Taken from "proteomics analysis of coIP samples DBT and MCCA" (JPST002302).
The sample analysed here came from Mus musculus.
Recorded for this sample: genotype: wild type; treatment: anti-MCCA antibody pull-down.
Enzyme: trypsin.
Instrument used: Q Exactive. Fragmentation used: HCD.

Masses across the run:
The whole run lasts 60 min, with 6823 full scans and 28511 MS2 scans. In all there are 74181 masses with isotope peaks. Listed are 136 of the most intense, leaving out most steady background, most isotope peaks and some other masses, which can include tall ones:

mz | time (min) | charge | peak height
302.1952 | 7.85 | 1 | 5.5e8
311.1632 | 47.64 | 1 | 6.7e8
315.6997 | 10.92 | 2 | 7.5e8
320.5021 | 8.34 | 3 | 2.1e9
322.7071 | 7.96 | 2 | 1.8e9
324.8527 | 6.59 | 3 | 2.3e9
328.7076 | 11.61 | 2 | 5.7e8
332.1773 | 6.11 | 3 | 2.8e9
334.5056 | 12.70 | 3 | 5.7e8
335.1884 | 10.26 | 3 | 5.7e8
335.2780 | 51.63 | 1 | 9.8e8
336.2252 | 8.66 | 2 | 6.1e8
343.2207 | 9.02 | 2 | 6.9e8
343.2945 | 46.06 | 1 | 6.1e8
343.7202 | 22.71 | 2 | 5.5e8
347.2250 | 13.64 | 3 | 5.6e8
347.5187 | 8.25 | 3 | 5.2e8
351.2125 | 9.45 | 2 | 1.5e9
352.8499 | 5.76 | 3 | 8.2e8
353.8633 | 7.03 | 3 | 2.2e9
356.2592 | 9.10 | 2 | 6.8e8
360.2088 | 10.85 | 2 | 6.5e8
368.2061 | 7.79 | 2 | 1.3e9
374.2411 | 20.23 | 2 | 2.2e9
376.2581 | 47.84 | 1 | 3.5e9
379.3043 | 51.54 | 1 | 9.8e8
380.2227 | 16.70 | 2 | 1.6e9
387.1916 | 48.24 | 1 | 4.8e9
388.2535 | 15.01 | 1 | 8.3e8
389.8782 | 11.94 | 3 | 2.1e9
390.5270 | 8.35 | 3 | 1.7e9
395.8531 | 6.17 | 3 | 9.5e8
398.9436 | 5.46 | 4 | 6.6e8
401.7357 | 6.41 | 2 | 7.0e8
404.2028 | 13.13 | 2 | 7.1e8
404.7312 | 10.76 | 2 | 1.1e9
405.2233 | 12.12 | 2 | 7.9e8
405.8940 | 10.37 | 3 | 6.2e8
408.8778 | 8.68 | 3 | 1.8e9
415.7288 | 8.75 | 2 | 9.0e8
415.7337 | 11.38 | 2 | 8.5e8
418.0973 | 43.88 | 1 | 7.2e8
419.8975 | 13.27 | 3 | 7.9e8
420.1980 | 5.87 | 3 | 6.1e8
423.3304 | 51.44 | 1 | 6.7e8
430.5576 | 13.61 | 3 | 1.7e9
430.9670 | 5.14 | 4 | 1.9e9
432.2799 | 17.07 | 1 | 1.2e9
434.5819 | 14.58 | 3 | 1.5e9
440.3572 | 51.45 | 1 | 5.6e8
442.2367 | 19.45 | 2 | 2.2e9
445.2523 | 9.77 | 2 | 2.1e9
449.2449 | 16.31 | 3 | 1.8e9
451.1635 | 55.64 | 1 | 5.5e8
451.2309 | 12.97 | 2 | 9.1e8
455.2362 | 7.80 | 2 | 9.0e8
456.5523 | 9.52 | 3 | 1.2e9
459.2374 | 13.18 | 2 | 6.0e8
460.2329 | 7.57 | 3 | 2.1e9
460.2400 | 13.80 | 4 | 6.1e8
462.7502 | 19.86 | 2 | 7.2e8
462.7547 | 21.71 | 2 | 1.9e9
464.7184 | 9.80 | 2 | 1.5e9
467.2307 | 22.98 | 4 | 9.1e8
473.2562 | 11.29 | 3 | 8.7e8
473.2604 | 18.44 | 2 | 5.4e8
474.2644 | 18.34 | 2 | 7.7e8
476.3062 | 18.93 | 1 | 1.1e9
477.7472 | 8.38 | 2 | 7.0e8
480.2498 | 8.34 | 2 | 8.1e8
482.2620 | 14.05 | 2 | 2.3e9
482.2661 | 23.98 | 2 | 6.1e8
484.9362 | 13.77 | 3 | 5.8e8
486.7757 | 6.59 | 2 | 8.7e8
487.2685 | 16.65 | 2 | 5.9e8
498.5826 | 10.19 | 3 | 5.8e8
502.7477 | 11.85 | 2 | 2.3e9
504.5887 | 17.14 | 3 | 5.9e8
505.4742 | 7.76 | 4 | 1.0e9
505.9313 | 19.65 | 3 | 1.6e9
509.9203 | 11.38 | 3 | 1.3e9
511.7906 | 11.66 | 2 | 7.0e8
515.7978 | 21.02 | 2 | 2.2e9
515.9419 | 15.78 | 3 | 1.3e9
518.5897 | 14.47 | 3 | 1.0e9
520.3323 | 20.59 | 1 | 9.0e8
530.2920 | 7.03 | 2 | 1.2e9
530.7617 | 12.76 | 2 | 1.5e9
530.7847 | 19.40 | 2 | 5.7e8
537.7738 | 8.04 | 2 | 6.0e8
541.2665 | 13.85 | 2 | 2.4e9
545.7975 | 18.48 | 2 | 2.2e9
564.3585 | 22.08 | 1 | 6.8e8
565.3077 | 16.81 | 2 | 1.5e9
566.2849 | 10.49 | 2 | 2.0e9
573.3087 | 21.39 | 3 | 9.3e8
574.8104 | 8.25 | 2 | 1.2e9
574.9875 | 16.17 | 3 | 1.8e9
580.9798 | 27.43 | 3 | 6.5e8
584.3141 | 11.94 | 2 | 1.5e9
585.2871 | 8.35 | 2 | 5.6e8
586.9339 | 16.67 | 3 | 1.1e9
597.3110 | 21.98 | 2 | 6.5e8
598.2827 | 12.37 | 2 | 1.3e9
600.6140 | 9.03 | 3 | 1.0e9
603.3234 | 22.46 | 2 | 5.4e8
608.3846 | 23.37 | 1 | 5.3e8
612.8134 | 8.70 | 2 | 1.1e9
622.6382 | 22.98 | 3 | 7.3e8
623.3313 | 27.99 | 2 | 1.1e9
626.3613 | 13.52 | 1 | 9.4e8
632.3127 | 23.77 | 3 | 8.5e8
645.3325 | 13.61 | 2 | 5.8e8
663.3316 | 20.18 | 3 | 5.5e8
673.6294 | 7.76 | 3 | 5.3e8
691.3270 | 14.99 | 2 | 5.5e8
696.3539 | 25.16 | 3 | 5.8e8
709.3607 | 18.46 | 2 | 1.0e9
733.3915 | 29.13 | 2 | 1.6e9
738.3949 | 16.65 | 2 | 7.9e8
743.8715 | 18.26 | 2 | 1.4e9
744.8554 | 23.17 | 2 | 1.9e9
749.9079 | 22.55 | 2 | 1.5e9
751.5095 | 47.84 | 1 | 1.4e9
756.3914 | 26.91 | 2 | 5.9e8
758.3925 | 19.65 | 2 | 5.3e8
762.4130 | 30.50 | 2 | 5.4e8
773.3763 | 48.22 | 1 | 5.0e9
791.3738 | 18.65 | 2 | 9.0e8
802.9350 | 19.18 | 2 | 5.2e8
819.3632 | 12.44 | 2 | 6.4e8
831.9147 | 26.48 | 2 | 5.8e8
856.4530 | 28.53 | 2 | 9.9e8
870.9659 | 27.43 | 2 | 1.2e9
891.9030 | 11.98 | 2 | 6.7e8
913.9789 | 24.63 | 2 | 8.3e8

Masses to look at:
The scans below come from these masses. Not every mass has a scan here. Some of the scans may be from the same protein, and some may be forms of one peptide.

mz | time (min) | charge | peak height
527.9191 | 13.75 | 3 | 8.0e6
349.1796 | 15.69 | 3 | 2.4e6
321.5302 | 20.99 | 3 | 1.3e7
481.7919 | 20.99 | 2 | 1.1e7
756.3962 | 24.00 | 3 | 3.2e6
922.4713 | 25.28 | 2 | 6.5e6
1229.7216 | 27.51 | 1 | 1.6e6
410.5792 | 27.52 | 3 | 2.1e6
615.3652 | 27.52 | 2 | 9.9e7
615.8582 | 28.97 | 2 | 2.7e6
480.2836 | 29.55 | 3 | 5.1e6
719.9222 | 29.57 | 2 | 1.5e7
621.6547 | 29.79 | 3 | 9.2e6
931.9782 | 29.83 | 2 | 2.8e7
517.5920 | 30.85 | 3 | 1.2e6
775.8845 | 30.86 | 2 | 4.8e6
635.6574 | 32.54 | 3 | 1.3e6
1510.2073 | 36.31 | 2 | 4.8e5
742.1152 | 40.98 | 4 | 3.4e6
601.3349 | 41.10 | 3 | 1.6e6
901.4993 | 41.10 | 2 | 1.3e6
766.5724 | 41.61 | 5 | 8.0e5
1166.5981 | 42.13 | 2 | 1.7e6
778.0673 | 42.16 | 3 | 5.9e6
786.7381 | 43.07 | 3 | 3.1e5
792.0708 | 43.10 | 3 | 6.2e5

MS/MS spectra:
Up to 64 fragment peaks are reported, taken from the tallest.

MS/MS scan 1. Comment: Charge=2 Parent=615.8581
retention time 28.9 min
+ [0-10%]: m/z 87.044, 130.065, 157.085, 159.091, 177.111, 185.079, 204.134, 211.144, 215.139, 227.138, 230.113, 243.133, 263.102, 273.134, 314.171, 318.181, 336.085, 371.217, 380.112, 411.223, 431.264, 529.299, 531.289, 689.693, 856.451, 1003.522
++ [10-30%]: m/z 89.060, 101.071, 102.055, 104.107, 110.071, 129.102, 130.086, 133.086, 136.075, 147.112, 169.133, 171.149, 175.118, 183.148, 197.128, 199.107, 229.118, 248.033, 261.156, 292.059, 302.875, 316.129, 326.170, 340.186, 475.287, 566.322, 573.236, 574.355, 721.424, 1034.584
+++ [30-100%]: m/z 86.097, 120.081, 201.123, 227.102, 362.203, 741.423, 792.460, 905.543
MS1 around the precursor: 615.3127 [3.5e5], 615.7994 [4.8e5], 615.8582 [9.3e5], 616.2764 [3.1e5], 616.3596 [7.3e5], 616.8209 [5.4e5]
Explained peaks:
y1	147.112
y2	204.134
y3	261.156
y4	362.203
y5	475.287
y6	574.355
y7	721.424
y8	792.460
y9	905.543
y10	1034.584
y11^2	566.322
b2	197.128
b3	326.170
y1-18	129.102
y1-17	130.086
a2	169.133
internal Q(+0.98)IA	314.171
internal AFV	318.181
internal PQ(+0.98)I	340.186
internal PQ(+0.98)IA	411.223
internal IAFV	431.264
imm L/I	86.097
imm F	120.081
Leading candidate: VPQ(+0.98)IAFVITGGK
Probability correct: 99%
Not ruled out: none close

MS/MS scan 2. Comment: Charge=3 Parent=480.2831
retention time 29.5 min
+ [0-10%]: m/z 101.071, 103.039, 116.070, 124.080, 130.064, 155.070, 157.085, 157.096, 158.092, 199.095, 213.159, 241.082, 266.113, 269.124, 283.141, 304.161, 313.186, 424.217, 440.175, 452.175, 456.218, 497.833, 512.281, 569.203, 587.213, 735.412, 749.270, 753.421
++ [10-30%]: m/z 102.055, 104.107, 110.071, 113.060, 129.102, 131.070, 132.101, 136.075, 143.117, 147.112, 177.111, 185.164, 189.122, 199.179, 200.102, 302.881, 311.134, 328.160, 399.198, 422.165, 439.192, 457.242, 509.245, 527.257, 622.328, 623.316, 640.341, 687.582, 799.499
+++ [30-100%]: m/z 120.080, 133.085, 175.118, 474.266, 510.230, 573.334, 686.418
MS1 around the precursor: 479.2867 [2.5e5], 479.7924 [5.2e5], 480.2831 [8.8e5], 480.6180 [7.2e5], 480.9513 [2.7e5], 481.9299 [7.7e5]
Explained peaks:
y1	175.118
y2	304.161
y4	474.266
y5	573.334
y6	686.418
y7	799.499
b2	200.102
b4	328.160
b5	456.218
b6	527.257
b7	640.341
b8	753.421
y1-17	158.092
y4-17	457.242
b4-17	311.134
b5-17	439.192
b6-18	509.245
b6-17	510.230
b7-18	622.328
b7-17	623.316
b8-18	735.412
a1	101.071
internal VG-28	129.102
internal VG	157.096
internal LV-28	185.164
internal LV	213.159
internal QAL	313.186
imm E	102.055
Leading candidate: QAGAQALILVGLER
Probability correct: 99%
Not ruled out: none close

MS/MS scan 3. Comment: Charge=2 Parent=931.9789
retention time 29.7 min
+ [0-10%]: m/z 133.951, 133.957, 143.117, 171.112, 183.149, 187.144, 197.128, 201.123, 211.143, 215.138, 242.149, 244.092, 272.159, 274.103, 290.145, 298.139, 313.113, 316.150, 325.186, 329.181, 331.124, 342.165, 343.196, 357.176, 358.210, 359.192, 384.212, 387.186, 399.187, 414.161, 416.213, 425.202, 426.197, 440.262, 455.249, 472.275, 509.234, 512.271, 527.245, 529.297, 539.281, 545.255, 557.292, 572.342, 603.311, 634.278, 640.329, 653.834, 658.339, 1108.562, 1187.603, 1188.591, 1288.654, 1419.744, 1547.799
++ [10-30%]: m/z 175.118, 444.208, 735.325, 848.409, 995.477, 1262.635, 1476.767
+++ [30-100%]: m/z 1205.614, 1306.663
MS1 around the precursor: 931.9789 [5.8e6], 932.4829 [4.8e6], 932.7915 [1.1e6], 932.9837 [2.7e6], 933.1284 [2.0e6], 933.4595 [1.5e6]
Explained peaks:
y1	175.118
y2	290.145
y5	634.278
y6	735.325
y7	848.409
y8	995.477
y9	1108.562
y10	1205.614
y10^2	603.311
y11	1306.663
y11^2	653.834
y12	1419.744
y13	1476.767
y14	1547.799
b2	201.123
b3	316.150
b4	387.186
b5	444.208
b6	557.292
b7	658.339
y10-18	1187.603
y10-17	1188.591
y11-18	1288.654
b3-18	298.139
b5-18	426.197
b6-18	539.281
b7-18	640.329
a4	359.192
a5	416.213
a6	529.297
internal GI-28	143.117
internal GI	171.112
internal PL-28	183.149
internal IT-28	187.144
internal IT-18	197.128
internal PL	211.143
internal IT	215.138
internal AGI	242.149
internal DAG	244.092
internal GIT	272.159
internal SDA	274.103
internal SDAG	331.124
internal AGIT	343.196
internal DAGI	357.176
internal PLF	358.210
internal PLFLT	572.342
Leading candidate: LSDAGITPLFLTSQEDR
Probability correct: 99%
Not ruled out: none close

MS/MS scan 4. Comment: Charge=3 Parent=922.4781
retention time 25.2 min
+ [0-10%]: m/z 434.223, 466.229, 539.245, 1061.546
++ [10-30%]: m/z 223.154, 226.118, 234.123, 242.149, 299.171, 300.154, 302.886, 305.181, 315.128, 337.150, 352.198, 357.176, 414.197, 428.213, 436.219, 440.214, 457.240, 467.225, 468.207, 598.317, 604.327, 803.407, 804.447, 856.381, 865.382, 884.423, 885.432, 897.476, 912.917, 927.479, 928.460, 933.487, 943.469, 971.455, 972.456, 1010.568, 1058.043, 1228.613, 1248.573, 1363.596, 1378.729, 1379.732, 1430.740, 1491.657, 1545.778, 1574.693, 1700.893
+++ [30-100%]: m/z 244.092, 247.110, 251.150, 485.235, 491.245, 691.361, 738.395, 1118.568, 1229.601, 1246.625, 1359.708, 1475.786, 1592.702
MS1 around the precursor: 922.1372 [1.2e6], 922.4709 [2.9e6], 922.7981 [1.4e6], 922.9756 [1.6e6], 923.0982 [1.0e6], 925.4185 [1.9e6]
Explained peaks:
y8	897.476
y9	1010.568
y13	1378.729
y14	1475.786
y14^2	738.395
y16	1700.893
b2	247.110
y13+i	1379.732
Leading candidate: VM(+15.99)LSFGPSGATPQPPGVDLPSPSRPEK isolated at M+1
Probability correct: 60%
Not ruled out: none close

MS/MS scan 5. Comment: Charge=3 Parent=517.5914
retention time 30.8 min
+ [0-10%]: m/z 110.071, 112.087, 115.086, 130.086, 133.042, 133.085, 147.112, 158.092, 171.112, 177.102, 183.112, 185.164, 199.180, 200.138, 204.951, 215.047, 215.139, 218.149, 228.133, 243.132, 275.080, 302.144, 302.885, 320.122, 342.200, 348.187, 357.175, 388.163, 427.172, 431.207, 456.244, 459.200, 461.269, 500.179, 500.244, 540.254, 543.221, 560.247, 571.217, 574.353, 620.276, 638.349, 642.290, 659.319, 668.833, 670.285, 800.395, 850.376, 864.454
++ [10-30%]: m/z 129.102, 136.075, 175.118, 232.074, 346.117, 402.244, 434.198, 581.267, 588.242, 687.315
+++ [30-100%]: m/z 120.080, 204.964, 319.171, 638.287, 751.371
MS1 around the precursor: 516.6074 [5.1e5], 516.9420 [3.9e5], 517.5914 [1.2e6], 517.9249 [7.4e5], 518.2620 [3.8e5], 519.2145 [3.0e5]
Explained peaks:
y1	175.118
y3	319.171
y4	434.198
y5	581.267
y6	638.287
y7	751.371
y8	864.454
b2	232.074
b3	346.117
b4	459.200
b5	588.242
b6	687.315
b7	800.395
y1-17	158.092
y3-17	302.144
y6-18	620.276
b5-17	571.217
b6-17	670.285
a4	431.207
a5	560.247
a6	659.319
internal LG	171.112
internal NL-28	200.138
internal LE-28	215.139
internal NL	228.133
internal LE	243.132
internal C(+57.02)N	275.080
internal GFD	320.122
internal LEV	342.200
internal NLE	357.175
internal C(+57.02)NL	388.163
internal NLEV	456.244
imm R-17	112.087
imm F	120.080
imm C(cam)	133.042
Leading candidate: AC(+57.02)NLEVILGFDGSR
Probability correct: 99%
Not ruled out: none close

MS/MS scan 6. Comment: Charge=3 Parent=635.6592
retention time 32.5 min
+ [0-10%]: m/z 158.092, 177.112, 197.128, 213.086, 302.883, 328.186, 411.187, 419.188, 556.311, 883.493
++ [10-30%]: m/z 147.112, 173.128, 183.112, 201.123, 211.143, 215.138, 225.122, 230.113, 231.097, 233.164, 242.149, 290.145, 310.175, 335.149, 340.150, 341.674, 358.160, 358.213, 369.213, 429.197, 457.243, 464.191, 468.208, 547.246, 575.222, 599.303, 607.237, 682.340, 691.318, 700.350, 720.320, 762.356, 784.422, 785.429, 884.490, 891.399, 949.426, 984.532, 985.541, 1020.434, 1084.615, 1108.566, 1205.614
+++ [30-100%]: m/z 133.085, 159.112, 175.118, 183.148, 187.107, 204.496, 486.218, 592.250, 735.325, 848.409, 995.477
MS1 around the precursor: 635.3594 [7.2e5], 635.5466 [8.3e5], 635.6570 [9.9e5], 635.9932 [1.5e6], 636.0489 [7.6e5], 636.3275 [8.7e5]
Compared with scan 3, the neutral mass is about 42.01 Da heavier. The peaks in common include that scan's y1, y2, y6, y7, y8, y9 and y10. Shifted by that mass: scan 3's b3 to 358.160, b4 to 429.197, b5 to 486.218, b6 to 599.303, b7 to 700.350.
Explained peaks:
y1	175.118
y2	290.145
y3	419.188
y4	547.246
y6	735.325
y7	848.409
y8	995.477
y9	1108.566
y10	1205.614
b3	358.160
b4	429.197
b5	486.218
b6	599.303
b7	700.350
y1-17	158.092
b2-18	225.122
b3-18	340.150
b4-18	411.187
b5-18	468.208
b7-18	682.340
a2	215.138
internal PL-28	183.148
internal PL	211.143
internal AGI	242.149
internal PLF	358.213
internal GITP	369.213
Leading candidate: (+42.01)-LSDAGITPLFLTSQEDR
Probability correct: 70%
Not ruled out: none close

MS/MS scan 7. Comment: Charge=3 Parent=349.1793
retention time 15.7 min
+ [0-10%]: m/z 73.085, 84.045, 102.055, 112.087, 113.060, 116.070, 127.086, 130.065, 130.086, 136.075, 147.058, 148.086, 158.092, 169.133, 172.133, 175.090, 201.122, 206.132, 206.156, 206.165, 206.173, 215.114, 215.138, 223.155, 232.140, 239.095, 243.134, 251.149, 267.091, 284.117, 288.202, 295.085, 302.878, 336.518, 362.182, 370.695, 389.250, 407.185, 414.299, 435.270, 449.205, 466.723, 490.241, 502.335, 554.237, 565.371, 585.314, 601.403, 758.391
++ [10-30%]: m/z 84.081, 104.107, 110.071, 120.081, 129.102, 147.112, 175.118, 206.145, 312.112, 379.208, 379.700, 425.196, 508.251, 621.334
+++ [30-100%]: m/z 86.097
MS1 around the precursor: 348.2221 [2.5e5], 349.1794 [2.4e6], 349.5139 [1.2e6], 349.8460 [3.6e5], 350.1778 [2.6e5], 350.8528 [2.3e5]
Explained peaks:
y1	175.118
y2	232.140
y3	379.208
y4	508.251
y5	621.334
y6	758.391
y6^2	379.700
b3	425.196
y1-17	158.092
y2-17	215.114
y3-17	362.182
y4-18	490.241
y6-18^2	370.695
b3-18	407.185
a1	129.102
internal LE-28	215.138
internal HL-28	223.155
internal LE	243.134
internal HL	251.149
imm E-18	84.045
imm L/I	86.097
imm E	102.055
imm H	110.071
imm R-17	112.087
imm F	120.081
Leading candidate: (+43.01)-LMHLEFGR
Probability correct: 80%
Not ruled out: none close

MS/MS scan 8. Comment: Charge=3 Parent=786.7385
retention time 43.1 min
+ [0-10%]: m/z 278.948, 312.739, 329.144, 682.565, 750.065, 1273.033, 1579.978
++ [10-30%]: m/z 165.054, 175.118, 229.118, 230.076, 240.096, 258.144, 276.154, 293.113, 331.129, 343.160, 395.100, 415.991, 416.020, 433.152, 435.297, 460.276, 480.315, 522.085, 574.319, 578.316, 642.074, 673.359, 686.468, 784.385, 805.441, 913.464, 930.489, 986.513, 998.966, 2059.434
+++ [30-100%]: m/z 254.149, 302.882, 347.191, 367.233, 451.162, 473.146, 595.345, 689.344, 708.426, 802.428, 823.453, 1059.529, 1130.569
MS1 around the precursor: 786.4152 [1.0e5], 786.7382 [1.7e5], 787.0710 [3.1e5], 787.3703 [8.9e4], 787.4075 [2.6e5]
Explained peaks:
y2	276.154
y3	347.191
y4	460.276
y5	574.319
y6	689.344
y7	802.428
y8	930.489
y9	1059.529
y10	1130.569
b2	254.149
b3	367.233
b4	480.315
b5	595.345
b6	708.426
b7	823.453
b8	986.513
y2-18	258.144
y8-17	913.464
b5-17	578.316
b7-18	805.441
internal LD	229.118
internal DN	230.076
internal YE	293.113
internal AEQ	329.144
internal LDN	343.160
Leading candidate: (+26.02)-LNLLDLDYELAEQLDNIAEK
Probability correct: 90%
Not ruled out: none close

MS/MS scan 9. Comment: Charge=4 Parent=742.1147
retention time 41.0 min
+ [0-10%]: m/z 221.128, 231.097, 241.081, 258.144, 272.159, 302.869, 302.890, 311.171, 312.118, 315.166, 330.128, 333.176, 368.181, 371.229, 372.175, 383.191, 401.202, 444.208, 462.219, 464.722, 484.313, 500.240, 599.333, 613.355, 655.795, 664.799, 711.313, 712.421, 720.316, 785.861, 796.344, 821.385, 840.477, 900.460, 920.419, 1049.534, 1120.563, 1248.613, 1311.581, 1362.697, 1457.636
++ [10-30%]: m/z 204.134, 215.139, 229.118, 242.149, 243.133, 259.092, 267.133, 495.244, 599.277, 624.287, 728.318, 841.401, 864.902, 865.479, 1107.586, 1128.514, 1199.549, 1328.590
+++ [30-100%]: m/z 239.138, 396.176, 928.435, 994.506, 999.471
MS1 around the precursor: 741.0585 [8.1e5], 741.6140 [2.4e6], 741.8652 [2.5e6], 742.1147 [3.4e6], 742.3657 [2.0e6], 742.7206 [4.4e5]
Explained peaks: nothing assigned
Leading candidate: unidentified

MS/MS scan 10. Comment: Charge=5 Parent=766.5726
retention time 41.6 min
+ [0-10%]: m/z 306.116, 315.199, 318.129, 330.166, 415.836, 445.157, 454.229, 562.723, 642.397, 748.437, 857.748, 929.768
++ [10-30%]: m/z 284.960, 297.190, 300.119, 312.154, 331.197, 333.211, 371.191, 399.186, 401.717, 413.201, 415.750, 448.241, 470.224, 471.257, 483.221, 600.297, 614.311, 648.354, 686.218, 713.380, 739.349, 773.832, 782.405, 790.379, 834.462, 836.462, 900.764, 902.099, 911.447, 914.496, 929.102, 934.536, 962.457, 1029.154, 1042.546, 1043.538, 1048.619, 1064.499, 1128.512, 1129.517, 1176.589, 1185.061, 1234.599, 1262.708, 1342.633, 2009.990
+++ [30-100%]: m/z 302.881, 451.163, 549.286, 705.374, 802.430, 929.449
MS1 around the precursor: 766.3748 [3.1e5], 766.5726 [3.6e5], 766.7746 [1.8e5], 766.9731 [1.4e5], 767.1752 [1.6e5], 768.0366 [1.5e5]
Explained peaks:
y3	333.211
y4	448.241
y5	549.286
y6	648.354
y7	705.374
y8	802.430
y8^2	401.717
y9	962.457
y11	1176.589
y20^2	1128.512
y21^2	1185.061
y21^3	790.379
y22^2	1234.599
y25^3	929.102
b5	471.257
b6	600.297
b7	713.380
b9	929.449
b10	1042.546
y3-18	315.199
b5-17	454.229
b8-18	782.405
b9-18	911.447
b13-17	1342.633
internal SET-18	300.119
internal ELS-18	312.154
internal SET	318.129
internal ELS	330.166
internal QEL	371.191
internal PGVTD	470.224
Leading candidate: VGSVQELSELSETVLETLHDAM(+15.99)HETLC(+57.02)PGVTDVSK isolated at M+2
Probability correct: 85%
Not ruled out: none close

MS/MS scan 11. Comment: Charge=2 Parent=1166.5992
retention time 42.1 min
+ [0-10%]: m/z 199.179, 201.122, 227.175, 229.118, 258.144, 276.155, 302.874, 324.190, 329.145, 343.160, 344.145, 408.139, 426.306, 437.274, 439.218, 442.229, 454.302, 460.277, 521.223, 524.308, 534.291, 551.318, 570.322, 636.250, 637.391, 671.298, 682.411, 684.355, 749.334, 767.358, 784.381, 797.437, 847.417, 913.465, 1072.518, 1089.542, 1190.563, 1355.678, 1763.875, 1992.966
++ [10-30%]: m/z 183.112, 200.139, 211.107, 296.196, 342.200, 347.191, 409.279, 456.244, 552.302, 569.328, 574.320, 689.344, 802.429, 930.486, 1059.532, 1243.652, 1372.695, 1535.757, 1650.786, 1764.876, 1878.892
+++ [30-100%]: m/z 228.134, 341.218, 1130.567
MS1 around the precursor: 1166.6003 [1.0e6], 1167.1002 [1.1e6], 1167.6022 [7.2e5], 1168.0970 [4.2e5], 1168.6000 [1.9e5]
Compared with scan 8, the neutral mass is about 26.01 Da lighter. The peaks in common include that scan's y3, y4, y5, y6, y7, y8, y9 and y10. Shifted by that mass: scan 8's b2 to 228.134, b3 to 341.218, b4 to 454.302, b5 to 569.328, b6 to 682.411.
Explained peaks:
y2	276.155
y3	347.191
y4	460.277
y5	574.320
y6	689.344
y7	802.429
y8	930.486
y9	1059.532
y10	1130.567
y11	1243.652
y12	1372.695
y13	1535.757
y14	1650.786
y15	1763.875
y16	1878.892
b2	228.134
b3	341.218
b4	454.302
b5	569.328
b6	682.411
b7	797.437
b9	1089.542
y2-18	258.144
y8-17	913.465
y12-17	1355.678
b2-17	211.107
b3-17	324.190
b4-17	437.274
b5-18	551.318
b5-17	552.302
b9-17	1072.518
a2	200.139
a4	426.306
internal LL-28	199.179
internal LD-28	201.122
internal LL	227.175
internal LD	229.118
internal AEQ	329.145
internal LLD	342.200
internal LDN	343.160
internal DLD	344.145
internal DYE	408.139
internal LAEQ	442.229
internal NLLD	456.244
internal LDYE	521.223
y15+i	1764.876
Leading candidate: LNLLDLDYELAEQLDNIAEK
Probability correct: 99%
Not ruled out: none close

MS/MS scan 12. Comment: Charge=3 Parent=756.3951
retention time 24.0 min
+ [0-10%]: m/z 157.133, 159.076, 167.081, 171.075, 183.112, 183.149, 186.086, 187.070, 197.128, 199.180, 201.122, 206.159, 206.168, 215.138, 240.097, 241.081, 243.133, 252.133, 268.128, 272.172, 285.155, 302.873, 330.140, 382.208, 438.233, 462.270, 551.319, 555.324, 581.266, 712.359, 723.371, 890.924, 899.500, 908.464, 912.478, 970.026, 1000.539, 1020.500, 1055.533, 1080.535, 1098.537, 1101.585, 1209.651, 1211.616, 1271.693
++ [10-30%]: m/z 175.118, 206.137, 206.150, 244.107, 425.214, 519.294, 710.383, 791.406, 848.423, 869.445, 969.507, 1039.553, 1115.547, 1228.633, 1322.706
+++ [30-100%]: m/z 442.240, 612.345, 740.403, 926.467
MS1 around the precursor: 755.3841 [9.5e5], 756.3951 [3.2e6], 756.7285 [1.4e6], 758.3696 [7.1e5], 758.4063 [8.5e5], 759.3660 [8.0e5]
Explained peaks:
y1	175.118
y2	272.172
y4	442.240
y5	555.324
y6	612.345
y7	740.403
y8	869.445
y9	926.467
y10	1039.553
y12	1209.651
y13	1322.706
y14^2	710.383
b4	330.140
b7	581.266
b9	791.406
b10	848.423
b13	1115.547
b14	1228.633
y4-17	425.214
y7-17	723.371
y9-18	908.464
y19-17^2	912.478
internal GE-28	159.076
internal P(+15.99)G	171.075
internal QG	186.086
internal GE	187.070
internal GPP	252.133
internal GPP(+15.99)	268.128
internal PPGPI	462.270
internal PPGPIG	519.294
internal PP(+15.99)GLIG	551.319
Leading candidate: GSQGPPGPIGPP(+15.99)GLIGEQGIP(+15.99)GPR
Probability correct: 75%
Not ruled out: none close

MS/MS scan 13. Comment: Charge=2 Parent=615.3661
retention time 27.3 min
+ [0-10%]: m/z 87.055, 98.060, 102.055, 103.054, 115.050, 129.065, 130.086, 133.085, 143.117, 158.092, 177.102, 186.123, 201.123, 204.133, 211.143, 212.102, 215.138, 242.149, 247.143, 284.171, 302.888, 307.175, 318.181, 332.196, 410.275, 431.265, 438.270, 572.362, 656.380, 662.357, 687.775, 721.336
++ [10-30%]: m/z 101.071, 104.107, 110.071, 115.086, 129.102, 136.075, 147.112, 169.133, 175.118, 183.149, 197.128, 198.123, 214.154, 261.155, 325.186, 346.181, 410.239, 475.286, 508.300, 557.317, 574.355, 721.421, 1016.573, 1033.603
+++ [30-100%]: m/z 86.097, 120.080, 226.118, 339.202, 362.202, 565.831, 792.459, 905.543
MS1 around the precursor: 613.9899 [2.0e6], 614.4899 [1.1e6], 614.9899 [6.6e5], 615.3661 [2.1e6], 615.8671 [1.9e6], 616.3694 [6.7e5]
Relative to scan 1, the neutral mass is about 0.98 Da lighter. The peaks in common include scan 1's y2, y3, y4, y5, y6, y7, y8 and y9. Shifted by that mass, divided by the ion's charge: scan 1's b3 to 325.186, y10 to 1033.603, y11^2 to 565.831.
Explained peaks:
y1	147.112
y2	204.133
y3	261.155
y4	362.202
y5	475.286
y6	574.355
y7	721.421
y8	792.459
y9	905.543
y10	1033.603
y11^2	565.831
b2	197.128
b3	325.186
b4	438.270
b6	656.380
y1-18	129.102
y1-17	130.086
y2-18	186.123
y10-17	1016.573
y10-18^2	508.300
y11-17^2	557.317
b3-18	307.175
a2	169.133
a4	410.275
internal GG-28	87.055
internal GG	115.050
internal PQ-28	198.123
internal QI-28	214.154
internal IT	215.138
internal PQ	226.118
internal QI	242.149
internal FV	247.143
internal AFV	318.181
internal IAF	332.196
internal PQI	339.202
internal PQIA	410.239
internal IAFV	431.265
imm L/I	86.097
imm Q	101.071
imm F	120.080
Leading candidate: VPQIAFVITGGK
Probability correct: 99%
Not ruled out: none close

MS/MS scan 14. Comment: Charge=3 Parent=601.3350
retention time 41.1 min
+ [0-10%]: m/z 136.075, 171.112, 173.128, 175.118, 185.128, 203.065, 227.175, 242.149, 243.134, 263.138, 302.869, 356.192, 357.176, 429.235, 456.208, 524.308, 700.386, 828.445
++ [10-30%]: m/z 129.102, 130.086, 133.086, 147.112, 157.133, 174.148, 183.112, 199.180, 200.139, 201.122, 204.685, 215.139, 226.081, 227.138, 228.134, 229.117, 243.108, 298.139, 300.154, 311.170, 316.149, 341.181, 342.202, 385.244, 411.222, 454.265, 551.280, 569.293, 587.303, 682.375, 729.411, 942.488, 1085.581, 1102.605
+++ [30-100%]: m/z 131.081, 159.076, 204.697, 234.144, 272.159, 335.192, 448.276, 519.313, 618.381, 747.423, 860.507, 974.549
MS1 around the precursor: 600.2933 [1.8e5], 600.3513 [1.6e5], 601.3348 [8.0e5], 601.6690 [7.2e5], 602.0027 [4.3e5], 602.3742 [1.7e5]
Explained peaks:
y1	147.112
y2	234.144
y3	335.192
y4	448.276
y5	519.313
y6	618.381
y7	747.423
y8	860.507
y9	974.549
y10	1102.605
b2	159.076
b3	272.159
b4	385.244
b6	587.303
b7	700.386
b8	828.445
b9	942.488
y1-18	129.102
y1-17	130.086
y7-18	729.411
y10-17	1085.581
b6-18	569.293
b7-18	682.375
a2	131.081
internal AL-28	157.133
internal VA	171.112
internal SI-28	173.128
internal SI-18	183.112
internal AL	185.128
internal LL-28	199.180
internal NL-28	200.139
internal SI	201.122
internal DS	203.065
internal LT	215.139
internal LL	227.175
internal NL	228.134
internal LD	229.117
internal IQ	242.149
internal QN	243.108
internal LQ(+0.98)	243.134
internal LDS-18	298.139
internal Q(+0.98)VA	300.154
internal LDS	316.149
internal LLD	342.202
internal IQN	356.192
internal NLQ(+0.98)	357.176
internal LLDS	429.235
Leading candidate: SALLDSIQNLQ(+0.98)VALTSK
Probability correct: 99%
Not ruled out: none close

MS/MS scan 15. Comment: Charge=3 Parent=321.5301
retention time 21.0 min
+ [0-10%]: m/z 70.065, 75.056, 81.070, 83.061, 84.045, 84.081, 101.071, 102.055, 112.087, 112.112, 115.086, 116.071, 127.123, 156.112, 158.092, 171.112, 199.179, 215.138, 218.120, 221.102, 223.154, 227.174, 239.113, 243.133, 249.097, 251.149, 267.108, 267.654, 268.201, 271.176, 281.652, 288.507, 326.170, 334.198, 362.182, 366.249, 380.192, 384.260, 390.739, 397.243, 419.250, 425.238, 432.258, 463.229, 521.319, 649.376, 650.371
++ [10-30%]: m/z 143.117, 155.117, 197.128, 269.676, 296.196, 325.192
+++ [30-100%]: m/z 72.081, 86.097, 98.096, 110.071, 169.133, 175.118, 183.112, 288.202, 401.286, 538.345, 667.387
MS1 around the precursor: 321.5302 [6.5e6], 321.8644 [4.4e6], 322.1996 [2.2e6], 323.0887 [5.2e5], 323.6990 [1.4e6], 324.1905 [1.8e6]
Explained peaks:
y1	175.118
y2	288.202
y3	401.286
y4	538.345
y4^2	269.676
y5	667.387
y5^2	334.198
y6^2	390.739
y7^2	419.250
b2	183.112
b3	296.196
b4	425.238
b5^2	281.652
y1-17	158.092
y2-17	271.176
y3-17	384.260
y4-17	521.319
y5-18	649.376
y5-18^2	325.192
a1	98.096
a2	155.117
a3	268.201
a4	397.243
internal GI-28	143.117
internal GI	171.112
internal LL-28	199.179
internal IE-28	215.138
internal HL-28	223.154
internal LL	227.174
internal EH-28	239.113
internal IE	243.133
internal EH-18	249.097
internal HL	251.149
internal EH	267.108
internal IEH-18	362.182
internal IEH	380.192
imm V	72.081
imm E-18	84.045
imm L/I	86.097
imm E	102.055
imm H	110.071
imm R-17	112.087
Leading candidate: (+26.02)-VGIEHLLR
Probability correct: 90%
Not ruled out: none close

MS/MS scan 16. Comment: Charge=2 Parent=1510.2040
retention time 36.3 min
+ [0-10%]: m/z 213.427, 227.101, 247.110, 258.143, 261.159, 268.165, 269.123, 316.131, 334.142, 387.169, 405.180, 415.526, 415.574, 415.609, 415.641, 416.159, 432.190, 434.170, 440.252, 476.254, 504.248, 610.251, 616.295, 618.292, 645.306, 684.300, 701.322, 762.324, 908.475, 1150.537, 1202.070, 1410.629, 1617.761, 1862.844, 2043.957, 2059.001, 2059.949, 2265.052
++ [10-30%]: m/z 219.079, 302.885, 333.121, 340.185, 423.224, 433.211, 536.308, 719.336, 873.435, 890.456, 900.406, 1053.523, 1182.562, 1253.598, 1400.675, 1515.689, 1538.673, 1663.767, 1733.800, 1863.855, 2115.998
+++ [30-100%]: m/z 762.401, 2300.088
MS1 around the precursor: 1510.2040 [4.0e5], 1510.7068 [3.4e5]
Explained peaks:
y3	423.224
y4	536.308
y6	762.401
y7	890.456
y8	1053.523
y9	1182.562
y10	1253.598
y11	1400.675
y12	1515.689
y14	1733.800
y15	1862.844
y18	2115.998
y20	2300.088
y20^2	1150.537
b4	433.211
b5	504.248
b6	618.292
b7	719.336
y2-18	258.143
y7-17	873.435
b3-18	268.165
b5-64	440.252
b7-18	701.322
a5	476.254
internal M(+15.99)A	219.079
internal PE	227.101
internal VM(+15.99)	247.110
internal LF	261.159
internal SVM(+15.99)-18	316.131
internal M(+15.99)AN	333.121
internal SVM(+15.99)	334.142
internal PEL	340.185
internal SVM(+15.99)A	405.180
internal VM(+15.99)AN	432.190
internal M(+15.99)ANT	434.170
internal PELFE	616.295
y15+i	1863.855
Leading candidate: VSVM(+15.99)ANTPSGPVEAFDFAEYQPELFEK isolated at M+1
Probability correct: 98%
Not ruled out: none close

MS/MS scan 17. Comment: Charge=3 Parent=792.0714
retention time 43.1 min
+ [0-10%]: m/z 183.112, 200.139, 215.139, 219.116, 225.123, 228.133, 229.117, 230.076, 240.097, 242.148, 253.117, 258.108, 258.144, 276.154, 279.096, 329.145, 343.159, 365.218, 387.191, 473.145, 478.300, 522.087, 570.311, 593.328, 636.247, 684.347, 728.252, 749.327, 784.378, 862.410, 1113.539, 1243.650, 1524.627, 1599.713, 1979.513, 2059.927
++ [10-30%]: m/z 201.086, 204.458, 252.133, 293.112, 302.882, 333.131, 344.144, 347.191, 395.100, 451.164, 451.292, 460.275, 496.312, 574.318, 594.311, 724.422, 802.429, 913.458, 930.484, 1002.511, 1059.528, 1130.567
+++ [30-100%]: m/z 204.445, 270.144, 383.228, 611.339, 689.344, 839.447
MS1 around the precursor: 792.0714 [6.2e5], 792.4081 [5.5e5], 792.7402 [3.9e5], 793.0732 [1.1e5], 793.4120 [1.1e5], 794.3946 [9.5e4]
Compared with scan 11, the neutral mass is about 42.01 Da heavier. Recurring here: that scan's y4, y5, y6, y7, y8, y9, y10 and y11. Moved by the same mass: that scan's b2 to 270.144, b3 to 383.228, b4 to 496.312, b5 to 611.339, b6 to 724.422.
Explained peaks:
y2	276.154
y3	347.191
y4	460.275
y5	574.318
y6	689.344
y7	802.429
y8	930.484
y9	1059.528
y10	1130.567
y11	1243.650
b2	270.144
b3	383.228
b4	496.312
b5	611.339
b6	724.422
b7	839.447
b8	1002.511
y2-18	258.144
y8-17	913.458
b2-18	252.133
b2-17	253.117
b3-18	365.218
b4-18	478.300
b5-18	593.328
b5-17	594.311
b9-18	1113.539
a2	242.148
internal NL-28	200.139
internal AE	201.086
internal NL	228.133
internal LD	229.117
internal DN	230.076
internal EQ-18	240.097
internal EQ	258.108
internal DY	279.096
internal YE	293.112
internal AEQ	329.145
internal LDN	343.159
internal DLD	344.144
Leading candidate: (+42.01)-LNLLDLDYELAEQLDNIAEK
Probability correct: 75%
Not ruled out: none close

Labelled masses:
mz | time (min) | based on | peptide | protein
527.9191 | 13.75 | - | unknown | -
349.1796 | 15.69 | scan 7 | (+43.01)-LMHLEFGR (uncertain) | Col6a3, if the peptide is right
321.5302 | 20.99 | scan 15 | (+26.02)-VGIEHLLR | Col6a3
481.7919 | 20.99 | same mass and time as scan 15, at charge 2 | (+26.02)-VGIEHLLR | Col6a3
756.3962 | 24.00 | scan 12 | GSQGPPGPIGPP(+15.99)GLIGEQGIP(+15.99)GPR (uncertain) | Col6a3, if the peptide is right
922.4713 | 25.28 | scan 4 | VM(+15.99)LSFGPSGATPQPPGVDLPSPSRPEK isolated at M+1 (uncertain) | Col6a3, if the peptide is right
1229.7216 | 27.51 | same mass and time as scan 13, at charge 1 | VPQIAFVITGGK | Col6a3
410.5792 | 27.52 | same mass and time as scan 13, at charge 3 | VPQIAFVITGGK | Col6a3
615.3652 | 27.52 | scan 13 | VPQIAFVITGGK | Col6a3
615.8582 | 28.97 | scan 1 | VPQ(+0.98)IAFVITGGK | Col6a3
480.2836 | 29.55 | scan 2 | QAGAQALILVGLER | Col6a3
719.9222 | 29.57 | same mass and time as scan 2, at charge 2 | QAGAQALILVGLER | Col6a3
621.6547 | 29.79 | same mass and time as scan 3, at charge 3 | LSDAGITPLFLTSQEDR | Col6a3
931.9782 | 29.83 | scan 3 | LSDAGITPLFLTSQEDR | Col6a3
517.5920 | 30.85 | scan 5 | AC(+57.02)NLEVILGFDGSR | Col6a3
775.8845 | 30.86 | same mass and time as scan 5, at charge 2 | AC(+57.02)NLEVILGFDGSR | Col6a3
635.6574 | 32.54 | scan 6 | (+42.01)-LSDAGITPLFLTSQEDR (uncertain) | Col6a3, if the peptide is right
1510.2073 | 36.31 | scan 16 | VSVM(+15.99)ANTPSGPVEAFDFAEYQPELFEK isolated at M+1 | Col6a3
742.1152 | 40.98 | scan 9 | unknown | -
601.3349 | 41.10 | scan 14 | SALLDSIQNLQ(+0.98)VALTSK | Col6a3
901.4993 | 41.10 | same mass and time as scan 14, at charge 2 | SALLDSIQNLQ(+0.98)VALTSK | Col6a3
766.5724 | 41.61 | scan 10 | VGSVQELSELSETVLETLHDAM(+15.99)HETLC(+57.02)PGVTDVSK isolated at M+2 | Col6a3
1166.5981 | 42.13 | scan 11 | LNLLDLDYELAEQLDNIAEK | Col6a3
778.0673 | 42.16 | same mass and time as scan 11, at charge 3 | LNLLDLDYELAEQLDNIAEK | Col6a3
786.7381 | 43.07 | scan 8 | (+26.02)-LNLLDLDYELAEQLDNIAEK | Col6a3
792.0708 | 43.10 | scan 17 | (+42.01)-LNLLDLDYELAEQLDNIAEK (uncertain) | Col6a3, if the peptide is right

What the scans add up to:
- Scans 1, 2, 3, 5, 8, 10, 11, 13, 14, 15 and 16: 9 peptides of Collagen alpha-3(VI) chain (Col6a3, E9PWQ3). These scans cover residues 1718-1725, 1740-1751, 1796-1844, 1884-1910, 1968-1981, 2005-2024, 2464-2480 and 2530-2546 of its 3284 residues. Scans 4, 6, 7, 12 and 17 may belong here too.